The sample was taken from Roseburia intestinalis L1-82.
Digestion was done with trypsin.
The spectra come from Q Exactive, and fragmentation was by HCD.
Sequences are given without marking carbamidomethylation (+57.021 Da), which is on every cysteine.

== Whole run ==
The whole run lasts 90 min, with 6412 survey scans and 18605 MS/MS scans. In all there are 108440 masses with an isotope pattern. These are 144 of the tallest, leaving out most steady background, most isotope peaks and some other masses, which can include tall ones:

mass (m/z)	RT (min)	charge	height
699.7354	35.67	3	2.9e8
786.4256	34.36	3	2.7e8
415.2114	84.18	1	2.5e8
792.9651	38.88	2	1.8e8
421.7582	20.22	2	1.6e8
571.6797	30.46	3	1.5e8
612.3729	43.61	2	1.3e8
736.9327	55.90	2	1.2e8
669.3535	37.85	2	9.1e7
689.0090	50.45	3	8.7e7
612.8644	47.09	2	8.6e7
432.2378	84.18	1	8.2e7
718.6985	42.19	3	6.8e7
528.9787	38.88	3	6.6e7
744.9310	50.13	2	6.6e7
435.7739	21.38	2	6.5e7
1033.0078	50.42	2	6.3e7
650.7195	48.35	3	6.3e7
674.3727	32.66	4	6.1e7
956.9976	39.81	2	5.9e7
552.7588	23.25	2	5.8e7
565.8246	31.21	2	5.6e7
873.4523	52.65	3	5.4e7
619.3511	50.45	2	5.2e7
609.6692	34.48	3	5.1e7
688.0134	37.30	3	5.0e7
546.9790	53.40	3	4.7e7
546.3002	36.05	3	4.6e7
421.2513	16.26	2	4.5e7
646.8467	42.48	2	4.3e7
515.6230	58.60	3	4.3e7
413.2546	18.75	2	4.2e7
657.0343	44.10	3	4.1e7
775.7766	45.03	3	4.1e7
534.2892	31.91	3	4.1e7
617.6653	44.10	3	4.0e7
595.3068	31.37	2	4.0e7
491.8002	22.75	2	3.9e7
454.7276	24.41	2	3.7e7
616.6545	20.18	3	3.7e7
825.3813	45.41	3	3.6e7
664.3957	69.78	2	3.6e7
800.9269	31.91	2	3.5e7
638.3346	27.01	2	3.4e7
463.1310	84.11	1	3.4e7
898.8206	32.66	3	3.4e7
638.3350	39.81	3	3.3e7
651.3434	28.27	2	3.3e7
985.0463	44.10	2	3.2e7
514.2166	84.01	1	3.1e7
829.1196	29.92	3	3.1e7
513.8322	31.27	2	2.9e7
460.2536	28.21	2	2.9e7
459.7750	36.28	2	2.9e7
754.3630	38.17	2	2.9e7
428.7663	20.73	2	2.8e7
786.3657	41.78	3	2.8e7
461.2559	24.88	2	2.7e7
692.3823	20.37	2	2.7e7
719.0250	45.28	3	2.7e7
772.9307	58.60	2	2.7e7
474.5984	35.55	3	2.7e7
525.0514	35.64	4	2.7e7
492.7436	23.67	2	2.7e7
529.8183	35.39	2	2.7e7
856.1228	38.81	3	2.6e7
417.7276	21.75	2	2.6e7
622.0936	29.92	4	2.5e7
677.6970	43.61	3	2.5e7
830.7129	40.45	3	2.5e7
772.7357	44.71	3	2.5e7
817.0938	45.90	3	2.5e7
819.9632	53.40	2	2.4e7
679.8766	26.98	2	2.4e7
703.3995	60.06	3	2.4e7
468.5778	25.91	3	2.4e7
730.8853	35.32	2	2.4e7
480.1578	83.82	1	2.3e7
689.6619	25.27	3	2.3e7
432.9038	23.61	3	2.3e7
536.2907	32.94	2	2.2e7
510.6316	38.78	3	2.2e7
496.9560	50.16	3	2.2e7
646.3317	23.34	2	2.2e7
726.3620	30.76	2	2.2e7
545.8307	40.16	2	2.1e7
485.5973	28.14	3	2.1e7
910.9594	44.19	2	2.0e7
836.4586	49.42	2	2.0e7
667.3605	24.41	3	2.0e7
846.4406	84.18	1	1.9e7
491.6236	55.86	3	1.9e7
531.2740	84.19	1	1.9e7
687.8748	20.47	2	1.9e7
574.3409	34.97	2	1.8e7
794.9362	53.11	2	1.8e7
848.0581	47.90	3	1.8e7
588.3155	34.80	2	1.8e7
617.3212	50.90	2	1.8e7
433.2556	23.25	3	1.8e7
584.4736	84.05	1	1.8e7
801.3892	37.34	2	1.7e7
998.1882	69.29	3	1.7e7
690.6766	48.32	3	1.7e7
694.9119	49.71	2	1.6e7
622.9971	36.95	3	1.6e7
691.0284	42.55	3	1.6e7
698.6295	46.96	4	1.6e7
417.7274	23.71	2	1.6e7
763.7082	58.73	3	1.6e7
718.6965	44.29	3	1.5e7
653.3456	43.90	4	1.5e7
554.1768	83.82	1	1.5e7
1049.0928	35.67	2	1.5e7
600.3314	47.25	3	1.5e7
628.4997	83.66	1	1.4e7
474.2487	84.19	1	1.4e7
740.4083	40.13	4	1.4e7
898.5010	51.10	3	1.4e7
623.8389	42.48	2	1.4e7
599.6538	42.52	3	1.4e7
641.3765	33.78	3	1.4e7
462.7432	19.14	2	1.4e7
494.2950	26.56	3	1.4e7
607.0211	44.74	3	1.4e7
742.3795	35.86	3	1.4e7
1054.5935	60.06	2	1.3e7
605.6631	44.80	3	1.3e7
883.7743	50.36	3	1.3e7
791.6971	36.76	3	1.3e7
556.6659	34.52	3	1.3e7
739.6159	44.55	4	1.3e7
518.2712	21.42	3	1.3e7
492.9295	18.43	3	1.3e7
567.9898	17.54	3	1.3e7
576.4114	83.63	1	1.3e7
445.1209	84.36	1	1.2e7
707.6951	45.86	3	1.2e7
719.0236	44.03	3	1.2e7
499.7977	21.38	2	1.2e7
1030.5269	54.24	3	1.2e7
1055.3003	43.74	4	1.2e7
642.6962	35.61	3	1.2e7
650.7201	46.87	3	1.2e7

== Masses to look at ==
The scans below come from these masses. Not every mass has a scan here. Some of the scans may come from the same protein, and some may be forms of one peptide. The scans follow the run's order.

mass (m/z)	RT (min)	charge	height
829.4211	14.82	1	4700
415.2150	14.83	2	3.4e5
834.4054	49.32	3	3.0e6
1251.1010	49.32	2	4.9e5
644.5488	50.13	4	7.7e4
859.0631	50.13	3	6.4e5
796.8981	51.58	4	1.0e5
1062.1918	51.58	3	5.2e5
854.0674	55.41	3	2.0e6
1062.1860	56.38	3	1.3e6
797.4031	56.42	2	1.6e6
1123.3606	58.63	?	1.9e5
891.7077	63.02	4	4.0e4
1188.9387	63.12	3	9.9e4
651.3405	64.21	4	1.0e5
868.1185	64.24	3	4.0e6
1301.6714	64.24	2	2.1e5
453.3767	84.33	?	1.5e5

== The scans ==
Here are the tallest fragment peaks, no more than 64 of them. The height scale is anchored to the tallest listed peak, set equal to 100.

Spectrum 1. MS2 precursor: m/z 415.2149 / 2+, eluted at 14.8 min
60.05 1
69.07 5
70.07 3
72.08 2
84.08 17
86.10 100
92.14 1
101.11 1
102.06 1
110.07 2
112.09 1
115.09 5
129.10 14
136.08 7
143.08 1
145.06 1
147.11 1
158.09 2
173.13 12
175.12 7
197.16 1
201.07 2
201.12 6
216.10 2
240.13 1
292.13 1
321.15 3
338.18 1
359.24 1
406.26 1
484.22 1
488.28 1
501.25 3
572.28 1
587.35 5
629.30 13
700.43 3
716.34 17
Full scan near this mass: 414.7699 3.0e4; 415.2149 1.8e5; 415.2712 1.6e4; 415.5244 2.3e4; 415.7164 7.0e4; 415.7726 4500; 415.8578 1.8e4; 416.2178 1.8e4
Proposed peptide: ISGAYYR
Estimated probability: 99%
Identified fragments: y1+ = 175.12 | y2+ = 338.18 | y3+ = 501.25 | y4+ = 572.28 | y5+ = 629.30 | y6+ = 716.34 | b2+ = 201.12 | y1-NH3+ = 158.09 | y2-NH3+ = 321.15 | y3-NH3+ = 484.22 | b3-H2O+ = 240.13 | a2+ = 173.13 | internal-SG = 145.06 | internal-SGA = 216.10 | internal-GAY = 292.13 | Imm-S = 60.05 | Imm-L/I = 86.10 | Imm-R-NH3 = 112.09 | Imm-Y = 136.08
Apparently also in the isolation window: KLVEIAR/2 at m/z 414.77, with y3+ = 359.24 | y4+ = 488.28 | y5+ = 587.35 | y6+ = 700.43

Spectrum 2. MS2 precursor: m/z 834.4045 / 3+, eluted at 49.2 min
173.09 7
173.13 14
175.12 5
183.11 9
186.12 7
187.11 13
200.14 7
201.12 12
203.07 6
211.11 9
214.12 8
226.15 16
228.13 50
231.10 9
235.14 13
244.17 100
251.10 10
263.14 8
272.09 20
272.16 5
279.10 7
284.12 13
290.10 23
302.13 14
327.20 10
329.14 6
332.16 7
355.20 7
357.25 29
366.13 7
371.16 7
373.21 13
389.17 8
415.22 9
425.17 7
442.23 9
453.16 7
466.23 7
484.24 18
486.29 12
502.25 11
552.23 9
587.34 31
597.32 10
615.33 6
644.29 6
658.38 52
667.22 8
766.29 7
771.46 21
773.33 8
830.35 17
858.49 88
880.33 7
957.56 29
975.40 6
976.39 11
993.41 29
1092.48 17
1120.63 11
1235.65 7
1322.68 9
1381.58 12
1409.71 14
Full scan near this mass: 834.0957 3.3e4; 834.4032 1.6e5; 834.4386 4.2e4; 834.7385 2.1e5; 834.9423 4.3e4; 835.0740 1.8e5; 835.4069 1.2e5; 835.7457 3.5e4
Proposed peptide: INVDSDEGYVSSDYVSIATELPK
Estimated probability: 99%
Identified fragments: y2+ = 244.17 | y3+ = 357.25 | y4+ = 486.29 | y5+ = 587.34 | y6+ = 658.38 | y7+ = 771.46 | y8+ = 858.49 | y9+ = 957.56 | y10+ = 1120.63 | y11+ = 1235.65 | y12+ = 1322.68 | y13+ = 1409.71 | b2+ = 228.13 | b3+ = 327.20 | b4+ = 442.23 | b6+ = 644.29 | b7+ = 773.33 | b8+ = 830.35 | b9+ = 993.41 | b10+ = 1092.48 | b13+ = 1381.58 | y2-H2O+ = 226.15 | b2-NH3+ = 211.11 | b9-H2O+ = 975.40 | b9-NH3+ = 976.39 | a2+ = 200.14 | internal-AT = 173.09 | internal-SI-CO = 173.13 | internal-SI-H2O = 183.11 | internal-NV-CO = 186.12 | internal-VS = 187.11 | internal-SI = 201.12 | internal-DS = 203.07 | internal-NV = 214.12 | internal-TE = 231.10 | internal-YV-CO = 235.14 | internal-DY-CO = 251.10 | internal-YV = 263.14 | internal-SSD-H2O = 272.09 | internal-SIA = 272.16 | internal-DY = 279.10 | internal-VDS-H2O = 284.12 | internal-SSD = 290.10 | internal-VDS = 302.13 | internal-NVD = 329.14 | internal-SDY = 366.13 | internal-SIAT = 373.21 | internal-VSSD = 389.17 | internal-IATE = 415.22 | internal-SSDY = 453.16

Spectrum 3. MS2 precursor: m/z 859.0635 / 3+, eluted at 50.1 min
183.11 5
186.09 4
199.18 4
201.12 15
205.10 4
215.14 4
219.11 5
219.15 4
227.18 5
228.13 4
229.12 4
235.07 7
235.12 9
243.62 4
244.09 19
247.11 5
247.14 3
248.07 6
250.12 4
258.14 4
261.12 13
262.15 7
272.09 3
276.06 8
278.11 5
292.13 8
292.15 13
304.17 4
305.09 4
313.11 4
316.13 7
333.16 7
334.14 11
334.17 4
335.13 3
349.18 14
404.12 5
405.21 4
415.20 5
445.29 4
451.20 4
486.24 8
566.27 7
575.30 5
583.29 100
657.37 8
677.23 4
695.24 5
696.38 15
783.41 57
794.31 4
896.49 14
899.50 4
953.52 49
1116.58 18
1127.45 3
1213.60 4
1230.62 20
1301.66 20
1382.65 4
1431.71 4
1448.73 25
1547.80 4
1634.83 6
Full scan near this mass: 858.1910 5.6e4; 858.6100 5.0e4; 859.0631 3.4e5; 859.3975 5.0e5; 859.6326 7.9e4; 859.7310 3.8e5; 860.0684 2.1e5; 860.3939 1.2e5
Proposed peptide: GADCSGFVM(ox)SVFANYGISLPHSSR
Estimated probability: 99%
Identified fragments: y2+ = 262.15 | y3+ = 349.18 | y4+ = 486.24 | y4++ = 243.62 | y5+ = 583.29 | y5++ = 292.15 | y6+ = 696.38 | y7+ = 783.41 | y8+ = 896.49 | y9+ = 953.52 | y10+ = 1116.58 | y11+ = 1230.62 | y12+ = 1301.66 | y13+ = 1448.73 | y14+ = 1547.80 | y15+ = 1634.83 | b3+ = 244.09 | b4+ = 404.12 | b7+ = 695.24 | b8+ = 794.31 | b11+ = 1127.45 | y5-NH3+ = 566.27 | y11-NH3+ = 1213.60 | y13-NH3+ = 1431.71 | b7-H2O+ = 677.23 | internal-IS-H2O = 183.11 | internal-AN = 186.09 | internal-IS = 201.12 | internal-GF = 205.10 | internal-FA = 219.11 | internal-FV-CO = 219.15 | internal-M(ox)S = 235.07 | internal-PH = 235.12 | internal-VM(ox) = 247.11 | internal-FV = 247.14 | internal-CS = 248.07 | internal-NY-CO = 250.12 | internal-GIS = 258.14 | internal-DC = 276.06 | internal-NY = 278.11 | internal-SGF = 292.13 | internal-GFV = 304.17 | internal-CSG = 305.09 | internal-VM(ox)S-H2O = 316.13 | internal-FAN = 333.16 | internal-VM(ox)S = 334.14 | internal-SVF = 334.17 | internal-NYG = 335.13 | internal-SVFA = 405.21 | internal-GFVM(ox) = 451.20

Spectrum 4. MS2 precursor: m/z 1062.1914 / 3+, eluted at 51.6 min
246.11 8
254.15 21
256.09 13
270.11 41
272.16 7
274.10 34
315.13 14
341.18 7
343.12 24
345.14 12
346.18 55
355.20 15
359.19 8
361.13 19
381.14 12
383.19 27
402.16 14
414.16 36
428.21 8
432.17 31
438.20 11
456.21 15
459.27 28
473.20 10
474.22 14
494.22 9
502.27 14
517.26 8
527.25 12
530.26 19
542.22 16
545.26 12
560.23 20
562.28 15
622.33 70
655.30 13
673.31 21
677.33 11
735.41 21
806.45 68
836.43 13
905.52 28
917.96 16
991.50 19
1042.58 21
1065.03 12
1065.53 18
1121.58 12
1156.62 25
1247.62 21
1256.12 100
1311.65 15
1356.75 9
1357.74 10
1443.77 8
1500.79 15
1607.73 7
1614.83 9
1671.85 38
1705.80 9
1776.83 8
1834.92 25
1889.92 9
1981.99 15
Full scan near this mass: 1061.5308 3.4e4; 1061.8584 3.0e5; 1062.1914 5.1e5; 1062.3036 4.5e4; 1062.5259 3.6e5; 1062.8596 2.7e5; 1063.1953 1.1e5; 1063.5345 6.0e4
Proposed peptide: ISASDAQPGDLFFYGNGSSINHVAIYIGGGR as its M+1 isotope
Estimated probability: 99%
Identified fragments: y4+ = 346.18 | y5+ = 459.27 | y6+ = 622.33 | y7+ = 735.41 | y8+ = 806.45 | y9+ = 905.52 | y10+ = 1042.58 | y11+ = 1156.62 | y13+ = 1356.75 | y14+ = 1443.77 | y15+ = 1500.79 | y16+ = 1614.83 | y17+ = 1671.85 | y17++ = 836.43 | y18+ = 1834.92 | y18++ = 917.96 | y19+ = 1981.99 | y19++ = 991.50 | y20++ = 1065.03 | y21++ = 1121.58 | y24++ = 1256.12 | b3+ = 272.16 | b4+ = 359.19 | b5+ = 474.22 | b6+ = 545.26 | b7+ = 673.31 | y24-NH3++ = 1247.62 | y25-NH3++ = 1311.65 | b3-H2O+ = 254.15 | b4-H2O+ = 341.18 | b5-H2O+ = 456.21 | b6-H2O+ = 527.25 | b7-H2O+ = 655.30 | a6+ = 517.26 | internal-SAS = 246.11 | internal-ASD-H2O = 256.09 | internal-PGD = 270.11 | internal-ASD = 274.10 | internal-DAQ = 315.13 | internal-ASDA = 345.14 | internal-SASD = 361.13 | internal-PGDL = 383.19 | internal-SDAQ = 402.16 | internal-PGDLF = 530.26 | internal-PGDLFF = 677.33 | y20++ isotope = 1065.53 | y13+ isotope = 1357.74

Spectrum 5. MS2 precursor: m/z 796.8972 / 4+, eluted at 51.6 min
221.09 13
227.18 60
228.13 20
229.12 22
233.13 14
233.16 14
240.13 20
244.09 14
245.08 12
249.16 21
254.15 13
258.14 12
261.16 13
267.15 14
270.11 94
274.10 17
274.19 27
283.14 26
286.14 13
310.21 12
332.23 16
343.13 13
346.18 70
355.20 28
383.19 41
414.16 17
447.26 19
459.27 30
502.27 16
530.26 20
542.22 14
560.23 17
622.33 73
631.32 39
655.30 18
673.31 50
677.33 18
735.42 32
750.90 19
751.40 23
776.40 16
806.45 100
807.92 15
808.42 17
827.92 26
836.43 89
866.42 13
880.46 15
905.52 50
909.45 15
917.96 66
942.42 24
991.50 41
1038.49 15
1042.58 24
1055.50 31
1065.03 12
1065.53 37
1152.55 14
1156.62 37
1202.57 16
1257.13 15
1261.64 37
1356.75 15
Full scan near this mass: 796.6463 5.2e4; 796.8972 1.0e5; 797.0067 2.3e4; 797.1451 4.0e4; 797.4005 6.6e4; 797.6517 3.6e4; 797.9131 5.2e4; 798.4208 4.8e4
Proposed peptide: ISASDAQPGDLFFYGNGSSINHVAIYIGGGR as its M+1 isotope
Estimated probability: 99%
Identified fragments: y4+ = 346.18 | y5+ = 459.27 | y6+ = 622.33 | y7+ = 735.42 | y8+ = 806.45 | y9+ = 905.52 | y10+ = 1042.58 | y11+ = 1156.62 | y13+ = 1356.75 | y15++ = 750.90 | y16++ = 807.92 | y17++ = 836.43 | y18++ = 917.96 | y19++ = 991.50 | y20++ = 1065.03 | b7+ = 673.31 | b10+ = 942.42 | b11+ = 1055.50 | b12+ = 1202.57 | y17-NH3++ = 827.92 | y18-NH3++ = 909.45 | b3-H2O+ = 254.15 | b7-H2O+ = 655.30 | internal-YG = 221.09 | internal-IN = 228.13 | internal-DL = 229.12 | internal-LF-CO = 233.16 | internal-LF = 261.16 | internal-PGD = 270.11 | internal-ASD = 274.10 | internal-GDL = 286.14 | internal-PGDL = 383.19 | internal-VAIY = 447.26 | internal-PGDLF = 530.26 | internal-PGDLFF = 677.33 | y15++ isotope = 751.40 | y16++ isotope = 808.42 | y20++ isotope = 1065.53

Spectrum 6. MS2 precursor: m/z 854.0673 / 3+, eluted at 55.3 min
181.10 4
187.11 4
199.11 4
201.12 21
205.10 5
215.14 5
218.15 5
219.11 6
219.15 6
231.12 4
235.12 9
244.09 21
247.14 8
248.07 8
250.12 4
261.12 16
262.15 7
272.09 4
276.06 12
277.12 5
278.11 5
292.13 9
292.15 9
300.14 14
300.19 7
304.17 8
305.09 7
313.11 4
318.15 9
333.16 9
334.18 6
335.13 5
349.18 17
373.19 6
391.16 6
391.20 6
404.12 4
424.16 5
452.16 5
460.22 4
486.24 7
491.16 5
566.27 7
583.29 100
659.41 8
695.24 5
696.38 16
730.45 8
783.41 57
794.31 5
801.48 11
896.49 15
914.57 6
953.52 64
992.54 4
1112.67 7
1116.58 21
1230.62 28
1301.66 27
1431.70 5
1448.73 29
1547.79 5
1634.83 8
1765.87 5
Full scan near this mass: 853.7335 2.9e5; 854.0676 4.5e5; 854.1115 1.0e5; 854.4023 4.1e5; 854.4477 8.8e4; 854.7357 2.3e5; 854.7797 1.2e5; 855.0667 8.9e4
Proposed peptide: GADCSGFVMSVFANYGISLPHSSR as its M+1 isotope
Estimated probability: 99%
Identified fragments: y2+ = 262.15 | y3+ = 349.18 | y4+ = 486.24 | y5+ = 583.29 | y5++ = 292.15 | y6+ = 696.38 | y7+ = 783.41 | y8+ = 896.49 | y9+ = 953.52 | y10+ = 1116.58 | y11+ = 1230.62 | y12+ = 1301.66 | y13+ = 1448.73 | y14+ = 1547.79 | y15+ = 1634.83 | y16+ = 1765.87 | b3+ = 244.09 | b4+ = 404.12 | b5+ = 491.16 | b7+ = 695.24 | b8+ = 794.31 | y5-NH3+ = 566.27 | y13-NH3+ = 1431.70 | internal-SV = 187.11 | internal-IS = 201.12 | internal-GF = 205.10 | internal-FA = 219.11 | internal-FV-CO = 219.15 | internal-VM = 231.12 | internal-PH = 235.12 | internal-FV = 247.14 | internal-CS = 248.07 | internal-NY-CO = 250.12 | internal-DC = 276.06 | internal-NY = 278.11 | internal-SGF = 292.13 | internal-VMS-H2O = 300.14 | internal-GFV = 304.17 | internal-CSG = 305.09 | internal-VMS = 318.15 | internal-FAN = 333.16 | internal-SVF = 334.18 | internal-NYG = 335.13 | internal-SGFV = 391.20 | internal-CSGF = 452.16

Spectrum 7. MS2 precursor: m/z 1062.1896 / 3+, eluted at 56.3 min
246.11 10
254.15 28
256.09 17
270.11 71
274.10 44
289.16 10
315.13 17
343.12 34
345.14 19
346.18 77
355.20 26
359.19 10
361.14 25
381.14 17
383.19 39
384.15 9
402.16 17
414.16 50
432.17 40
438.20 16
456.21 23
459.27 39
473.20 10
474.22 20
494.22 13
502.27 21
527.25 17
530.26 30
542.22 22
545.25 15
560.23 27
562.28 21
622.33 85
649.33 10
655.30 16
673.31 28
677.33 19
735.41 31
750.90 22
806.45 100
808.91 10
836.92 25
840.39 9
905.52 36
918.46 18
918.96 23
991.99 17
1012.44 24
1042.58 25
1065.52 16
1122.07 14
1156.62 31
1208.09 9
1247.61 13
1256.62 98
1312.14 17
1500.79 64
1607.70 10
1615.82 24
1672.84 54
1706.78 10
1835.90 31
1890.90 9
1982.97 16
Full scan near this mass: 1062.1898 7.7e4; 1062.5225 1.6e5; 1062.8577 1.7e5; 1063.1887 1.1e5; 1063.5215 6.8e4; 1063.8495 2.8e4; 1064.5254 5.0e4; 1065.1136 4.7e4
Proposed peptide: ISASDAQPGDLFFYGN(deam)GSSINHVAIYIGGGR
Estimated probability: 99%
Identified fragments: y3+ = 289.16 | y4+ = 346.18 | y5+ = 459.27 | y6+ = 622.33 | y7+ = 735.41 | y8+ = 806.45 | y9+ = 905.52 | y10+ = 1042.58 | y11+ = 1156.62 | y15+ = 1500.79 | y15++ = 750.90 | y16+ = 1615.82 | y17+ = 1672.84 | y17++ = 836.92 | y18+ = 1835.90 | y18++ = 918.46 | y19+ = 1982.97 | y19++ = 991.99 | y20++ = 1065.52 | y21++ = 1122.07 | y23++ = 1208.09 | y24++ = 1256.62 | b4+ = 359.19 | b5+ = 474.22 | b6+ = 545.25 | b7+ = 673.31 | y24-H2O++ = 1247.61 | y25-NH3++ = 1312.14 | b3-H2O+ = 254.15 | b5-H2O+ = 456.21 | b6-H2O+ = 527.25 | b7-H2O+ = 655.30 | internal-SAS = 246.11 | internal-ASD-H2O = 256.09 | internal-PGD = 270.11 | internal-ASD = 274.10 | internal-DAQ = 315.13 | internal-ASDA = 345.14 | internal-SASD = 361.14 | internal-PGDL = 383.19 | internal-SDAQ = 402.16 | internal-PGDLF = 530.26 | internal-PGDLFF = 677.33 | y18++ isotope = 918.96

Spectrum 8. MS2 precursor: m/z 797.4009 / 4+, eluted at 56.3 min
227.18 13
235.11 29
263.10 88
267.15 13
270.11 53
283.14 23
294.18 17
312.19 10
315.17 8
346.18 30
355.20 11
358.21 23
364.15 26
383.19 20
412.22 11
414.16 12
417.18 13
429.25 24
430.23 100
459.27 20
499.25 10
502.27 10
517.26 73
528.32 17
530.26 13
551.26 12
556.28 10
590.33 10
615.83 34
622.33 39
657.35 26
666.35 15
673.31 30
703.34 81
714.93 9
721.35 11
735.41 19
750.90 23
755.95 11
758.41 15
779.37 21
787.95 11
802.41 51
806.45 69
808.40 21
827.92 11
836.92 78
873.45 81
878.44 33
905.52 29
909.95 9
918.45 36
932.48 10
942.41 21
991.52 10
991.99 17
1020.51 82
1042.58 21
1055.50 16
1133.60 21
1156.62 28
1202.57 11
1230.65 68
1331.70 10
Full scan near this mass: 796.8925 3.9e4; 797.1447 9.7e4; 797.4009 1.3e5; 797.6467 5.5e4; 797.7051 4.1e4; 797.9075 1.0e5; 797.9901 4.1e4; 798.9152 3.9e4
Proposed peptide: ISASDAQPGDLFFYGN(deam)GSSINHVAIYIGGGR as its M+2 isotope
Estimated probability: 90%
Identified fragments: y4+ = 346.18 | y5+ = 459.27 | y6+ = 622.33 | y7+ = 735.41 | y8+ = 806.45 | y9+ = 905.52 | y10+ = 1042.58 | y11+ = 1156.62 | y15++ = 750.90 | y17++ = 836.92 | y18++ = 918.45 | y19++ = 991.99 | b7+ = 673.31 | b10+ = 942.41 | b11+ = 1055.50 | b12+ = 1202.57 | y17-H2O++ = 827.92 | y18-NH3++ = 909.95 | internal-PGD = 270.11 | internal-SIN = 315.17 | internal-PGDL = 383.19 | internal-PGDLF = 530.26

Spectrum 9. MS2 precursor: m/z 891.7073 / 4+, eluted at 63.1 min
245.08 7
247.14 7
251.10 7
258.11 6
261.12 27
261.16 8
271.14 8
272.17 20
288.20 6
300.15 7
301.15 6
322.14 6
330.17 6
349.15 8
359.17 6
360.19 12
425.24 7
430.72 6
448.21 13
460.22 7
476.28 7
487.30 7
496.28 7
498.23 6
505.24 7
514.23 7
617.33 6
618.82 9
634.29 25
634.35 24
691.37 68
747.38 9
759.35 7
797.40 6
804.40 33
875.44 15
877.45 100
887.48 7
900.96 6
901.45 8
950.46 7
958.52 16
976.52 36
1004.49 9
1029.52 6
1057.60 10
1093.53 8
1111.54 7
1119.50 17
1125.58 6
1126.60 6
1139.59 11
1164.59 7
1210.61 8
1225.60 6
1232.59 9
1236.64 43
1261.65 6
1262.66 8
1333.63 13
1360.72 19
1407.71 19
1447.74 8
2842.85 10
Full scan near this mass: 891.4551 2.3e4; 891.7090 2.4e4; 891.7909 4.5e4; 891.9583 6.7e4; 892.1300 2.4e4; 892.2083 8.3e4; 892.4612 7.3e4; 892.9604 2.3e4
Proposed peptide: YGQGVSDVRVSLVSYATQFVGNPYVWGGTSLTR
Estimated probability: 90%
Identified fragments: y4+ = 476.28 | y6+ = 634.35 | y7+ = 691.37 | y8+ = 877.45 | y9+ = 976.52 | y10+ = 1139.59 | y11+ = 1236.64 | y11++ = 618.82 | y13+ = 1407.71 | b3+ = 349.15 | b5+ = 505.24 | b12+ = 1261.65 | b13+ = 1360.72 | b19++ = 1029.52 | b22++ = 1164.59 | y6-NH3+ = 617.33 | y8-NH3++ = 430.72 | y9-H2O+ = 958.52 | y20-H2O++ = 1093.53 | b15-NH3++ = 797.40 | internal-FV = 247.14 | internal-SY = 251.10 | internal-PY = 261.12 | internal-VGN = 271.14 | internal-ATQ = 301.15 | internal-SYA = 322.14 | internal-PYV = 360.19 | b12+ isotope = 1262.66

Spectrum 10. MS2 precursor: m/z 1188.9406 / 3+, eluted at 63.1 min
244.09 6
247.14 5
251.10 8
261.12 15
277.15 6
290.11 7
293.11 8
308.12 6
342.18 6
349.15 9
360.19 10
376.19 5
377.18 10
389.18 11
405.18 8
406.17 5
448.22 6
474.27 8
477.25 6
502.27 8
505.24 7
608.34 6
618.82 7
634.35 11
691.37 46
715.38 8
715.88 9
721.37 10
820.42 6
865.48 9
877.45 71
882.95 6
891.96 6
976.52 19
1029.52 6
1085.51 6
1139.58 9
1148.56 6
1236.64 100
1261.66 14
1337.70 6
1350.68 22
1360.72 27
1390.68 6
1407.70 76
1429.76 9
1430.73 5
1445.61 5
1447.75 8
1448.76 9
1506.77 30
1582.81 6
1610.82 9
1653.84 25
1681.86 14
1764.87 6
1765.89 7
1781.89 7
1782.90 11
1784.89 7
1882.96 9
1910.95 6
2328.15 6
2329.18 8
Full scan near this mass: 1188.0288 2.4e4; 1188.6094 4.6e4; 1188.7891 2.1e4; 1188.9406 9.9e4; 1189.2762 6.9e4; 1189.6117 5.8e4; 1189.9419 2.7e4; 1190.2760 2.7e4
Proposed peptide: YGQGVSDVRVSLVSYATQFVGNPYVWGGTSLTR as its M+1 isotope
Estimated probability: 99%
Identified fragments: y6+ = 634.35 | y7+ = 691.37 | y8+ = 877.45 | y9+ = 976.52 | y10+ = 1139.58 | y11+ = 1236.64 | y11++ = 618.82 | y12+ = 1350.68 | y13+ = 1407.70 | y14+ = 1506.77 | y15+ = 1653.84 | y16+ = 1781.89 | y17+ = 1882.96 | b3+ = 349.15 | b4+ = 406.17 | b5+ = 505.24 | b11+ = 1148.56 | b12+ = 1261.66 | b13+ = 1360.72 | b14+ = 1447.75 | b15+ = 1610.82 | b16+ = 1681.86 | b17+ = 1782.90 | b17++ = 891.96 | b18+ = 1910.95 | b19++ = 1029.52 | b22+ = 2328.15 | y13-NH3+ = 1390.68 | b14-H2O+ = 1429.76 | b14-NH3+ = 1430.73 | b14-H2O++ = 715.38 | b14-NH3++ = 715.88 | b17-H2O+ = 1764.87 | b17-NH3+ = 1765.89 | b17-H2O++ = 882.95 | a5+ = 477.25 | a15+ = 1582.81 | internal-FV = 247.14 | internal-SY = 251.10 | internal-PY = 261.12 | internal-GQGV = 342.18 | internal-PYV = 360.19 | internal-TQF = 377.18 | internal-ATQF = 448.22 | b14+ isotope = 1448.76

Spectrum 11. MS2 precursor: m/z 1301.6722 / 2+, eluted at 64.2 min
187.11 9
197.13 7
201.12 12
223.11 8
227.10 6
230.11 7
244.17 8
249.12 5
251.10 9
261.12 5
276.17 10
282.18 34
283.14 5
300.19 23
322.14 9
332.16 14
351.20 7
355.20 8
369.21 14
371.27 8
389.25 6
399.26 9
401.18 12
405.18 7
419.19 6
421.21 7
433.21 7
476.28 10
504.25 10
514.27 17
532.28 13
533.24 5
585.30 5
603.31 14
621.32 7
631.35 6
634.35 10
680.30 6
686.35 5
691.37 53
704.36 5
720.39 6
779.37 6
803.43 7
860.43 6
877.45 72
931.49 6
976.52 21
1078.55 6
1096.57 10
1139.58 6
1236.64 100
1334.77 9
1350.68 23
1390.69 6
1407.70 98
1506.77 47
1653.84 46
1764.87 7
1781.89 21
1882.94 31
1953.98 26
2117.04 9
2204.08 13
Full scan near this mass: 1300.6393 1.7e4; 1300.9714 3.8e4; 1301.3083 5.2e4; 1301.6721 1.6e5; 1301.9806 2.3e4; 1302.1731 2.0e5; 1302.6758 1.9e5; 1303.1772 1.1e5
Compared with scan 9, this peptide measures about 961.47 Da lighter. Recurring here: that scan's y4+, y6+, y7+, y8+, y9+, y10+, y11+ and y13+. Moved by the same mass: scan 9's b12+ to 300.19 (b3+ here).
Proposed peptide: VSLVSYATQFVGNPYVWGGTSLTR
Estimated probability: 99%
Identified fragments: y2+ = 276.17 | y3+ = 389.25 | y4+ = 476.28 | y6+ = 634.35 | y7+ = 691.37 | y8+ = 877.45 | y9+ = 976.52 | y10+ = 1139.58 | y11+ = 1236.64 | y12+ = 1350.68 | y13+ = 1407.70 | y14+ = 1506.77 | y15+ = 1653.84 | y16+ = 1781.89 | y17+ = 1882.94 | y18+ = 1953.98 | y19+ = 2117.04 | y20+ = 2204.08 | b2+ = 187.11 | b3+ = 300.19 | b4+ = 399.26 | b7+ = 720.39 | b10+ = 1096.57 | y8-NH3+ = 860.43 | y16-NH3+ = 1764.87 | b3-H2O+ = 282.18 | b6-H2O+ = 631.35 | b8-H2O+ = 803.43 | b9-H2O+ = 931.49 | b10-H2O+ = 1078.55 | a4+ = 371.27 | internal-SL = 201.12 | internal-SY-CO = 223.11 | internal-TQ = 230.11 | internal-SY = 251.10 | internal-PY = 261.12 | internal-SYA = 322.14 | internal-VSYA = 421.21

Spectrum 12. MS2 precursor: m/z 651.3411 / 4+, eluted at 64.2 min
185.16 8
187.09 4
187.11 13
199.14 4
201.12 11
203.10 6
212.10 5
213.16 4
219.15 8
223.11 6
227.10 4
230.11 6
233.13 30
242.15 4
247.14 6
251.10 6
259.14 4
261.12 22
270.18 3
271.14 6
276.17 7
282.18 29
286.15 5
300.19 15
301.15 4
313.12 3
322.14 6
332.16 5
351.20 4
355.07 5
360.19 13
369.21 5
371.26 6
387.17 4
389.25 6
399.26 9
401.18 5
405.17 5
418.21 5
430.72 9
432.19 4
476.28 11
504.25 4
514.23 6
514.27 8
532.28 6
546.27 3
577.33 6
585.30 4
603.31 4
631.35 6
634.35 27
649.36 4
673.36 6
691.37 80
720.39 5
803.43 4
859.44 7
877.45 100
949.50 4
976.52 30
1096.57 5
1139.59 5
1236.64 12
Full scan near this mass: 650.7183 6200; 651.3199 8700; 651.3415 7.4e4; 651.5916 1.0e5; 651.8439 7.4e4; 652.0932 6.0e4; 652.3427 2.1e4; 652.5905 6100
The same neutral mass as scan 11, at another charge and at about the same time. Shared peaks include that scan's y3+, y4+, y6+, y7+, y8+, y9+, y10+ and y11+.
Proposed peptide: VSLVSYATQFVGNPYVWGGTSLTR
Estimated probability: 99%
Identified fragments: y2+ = 276.17 | y3+ = 389.25 | y4+ = 476.28 | y5+ = 577.33 | y6+ = 634.35 | y7+ = 691.37 | y8+ = 877.45 | y9+ = 976.52 | y10+ = 1139.59 | y11+ = 1236.64 | b2+ = 187.11 | b3+ = 300.19 | b4+ = 399.26 | b6+ = 649.36 | b7+ = 720.39 | b9+ = 949.50 | b10+ = 1096.57 | y2-NH3+ = 259.14 | y7-H2O+ = 673.36 | y8-H2O+ = 859.44 | y8-NH3++ = 430.72 | b3-H2O+ = 282.18 | b6-H2O+ = 631.35 | b8-H2O+ = 803.43 | a4+ = 371.26 | internal-LV-CO = 185.16 | internal-SL = 201.12 | internal-NP = 212.10 | internal-LV = 213.16 | internal-FV-CO = 219.15 | internal-SY-CO = 223.11 | internal-TQ = 230.11 | internal-PY-CO = 233.13 | internal-FV = 247.14 | internal-SY = 251.10 | internal-PY = 261.12 | internal-VGN = 271.14 | internal-VW = 286.15 | internal-ATQ = 301.15 | internal-SYA = 322.14 | internal-PYV = 360.19 | internal-FVGN = 418.21 | internal-GNPY = 432.19 | internal-PYVW = 546.27

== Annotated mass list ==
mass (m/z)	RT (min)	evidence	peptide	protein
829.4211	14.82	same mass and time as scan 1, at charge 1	ISGAYYR	NlpC/P60 family protein (C7GDK2)
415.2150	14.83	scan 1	ISGAYYR	NlpC/P60 family protein (C7GDK2)
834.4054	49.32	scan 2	INVDSDEGYVSSDYVSIATELPK	NlpC/P60 family protein (C7GDK2)
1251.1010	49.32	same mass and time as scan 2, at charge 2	INVDSDEGYVSSDYVSIATELPK	NlpC/P60 family protein (C7GDK2)
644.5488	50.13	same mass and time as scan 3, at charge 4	GADCSGFVM(ox)SVFANYGISLPHSSR	NlpC/P60 family protein (C7GDK2)
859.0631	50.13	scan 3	GADCSGFVM(ox)SVFANYGISLPHSSR	NlpC/P60 family protein (C7GDK2)
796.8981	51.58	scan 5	ISASDAQPGDLFFYGNGSSINHVAIYIGGGR as its M+1 isotope	NlpC/P60 family protein (C7GDK2)
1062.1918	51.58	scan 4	ISASDAQPGDLFFYGNGSSINHVAIYIGGGR as its M+1 isotope	NlpC/P60 family protein (C7GDK2)
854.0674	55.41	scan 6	GADCSGFVMSVFANYGISLPHSSR as its M+1 isotope	NlpC/P60 family protein (C7GDK2)
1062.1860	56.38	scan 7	ISASDAQPGDLFFYGN(deam)GSSINHVAIYIGGGR	NlpC/P60 family protein (C7GDK2)
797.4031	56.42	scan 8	ISASDAQPGDLFFYGN(deam)GSSINHVAIYIGGGR as its M+2 isotope	NlpC/P60 family protein (C7GDK2)
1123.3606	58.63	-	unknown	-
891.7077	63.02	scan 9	YGQGVSDVRVSLVSYATQFVGNPYVWGGTSLTR	NlpC/P60 family protein (C7GDK2)
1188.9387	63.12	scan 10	YGQGVSDVRVSLVSYATQFVGNPYVWGGTSLTR as its M+1 isotope	NlpC/P60 family protein (C7GDK2)
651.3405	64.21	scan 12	VSLVSYATQFVGNPYVWGGTSLTR	NlpC/P60 family protein (C7GDK2)
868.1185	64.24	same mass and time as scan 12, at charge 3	VSLVSYATQFVGNPYVWGGTSLTR	NlpC/P60 family protein (C7GDK2)
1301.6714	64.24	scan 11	VSLVSYATQFVGNPYVWGGTSLTR	NlpC/P60 family protein (C7GDK2)
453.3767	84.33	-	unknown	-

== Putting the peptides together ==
- Scans 1, 2, 3, 4, 5, 6, 7, 8, 9, 10, 11 and 12: 6 peptides of NlpC/P60 family protein (ROSINTL182_08003, C7GDK2). These scans cover residues 261-283, 292-348, 357-387 and 400-406 of its 417 residues.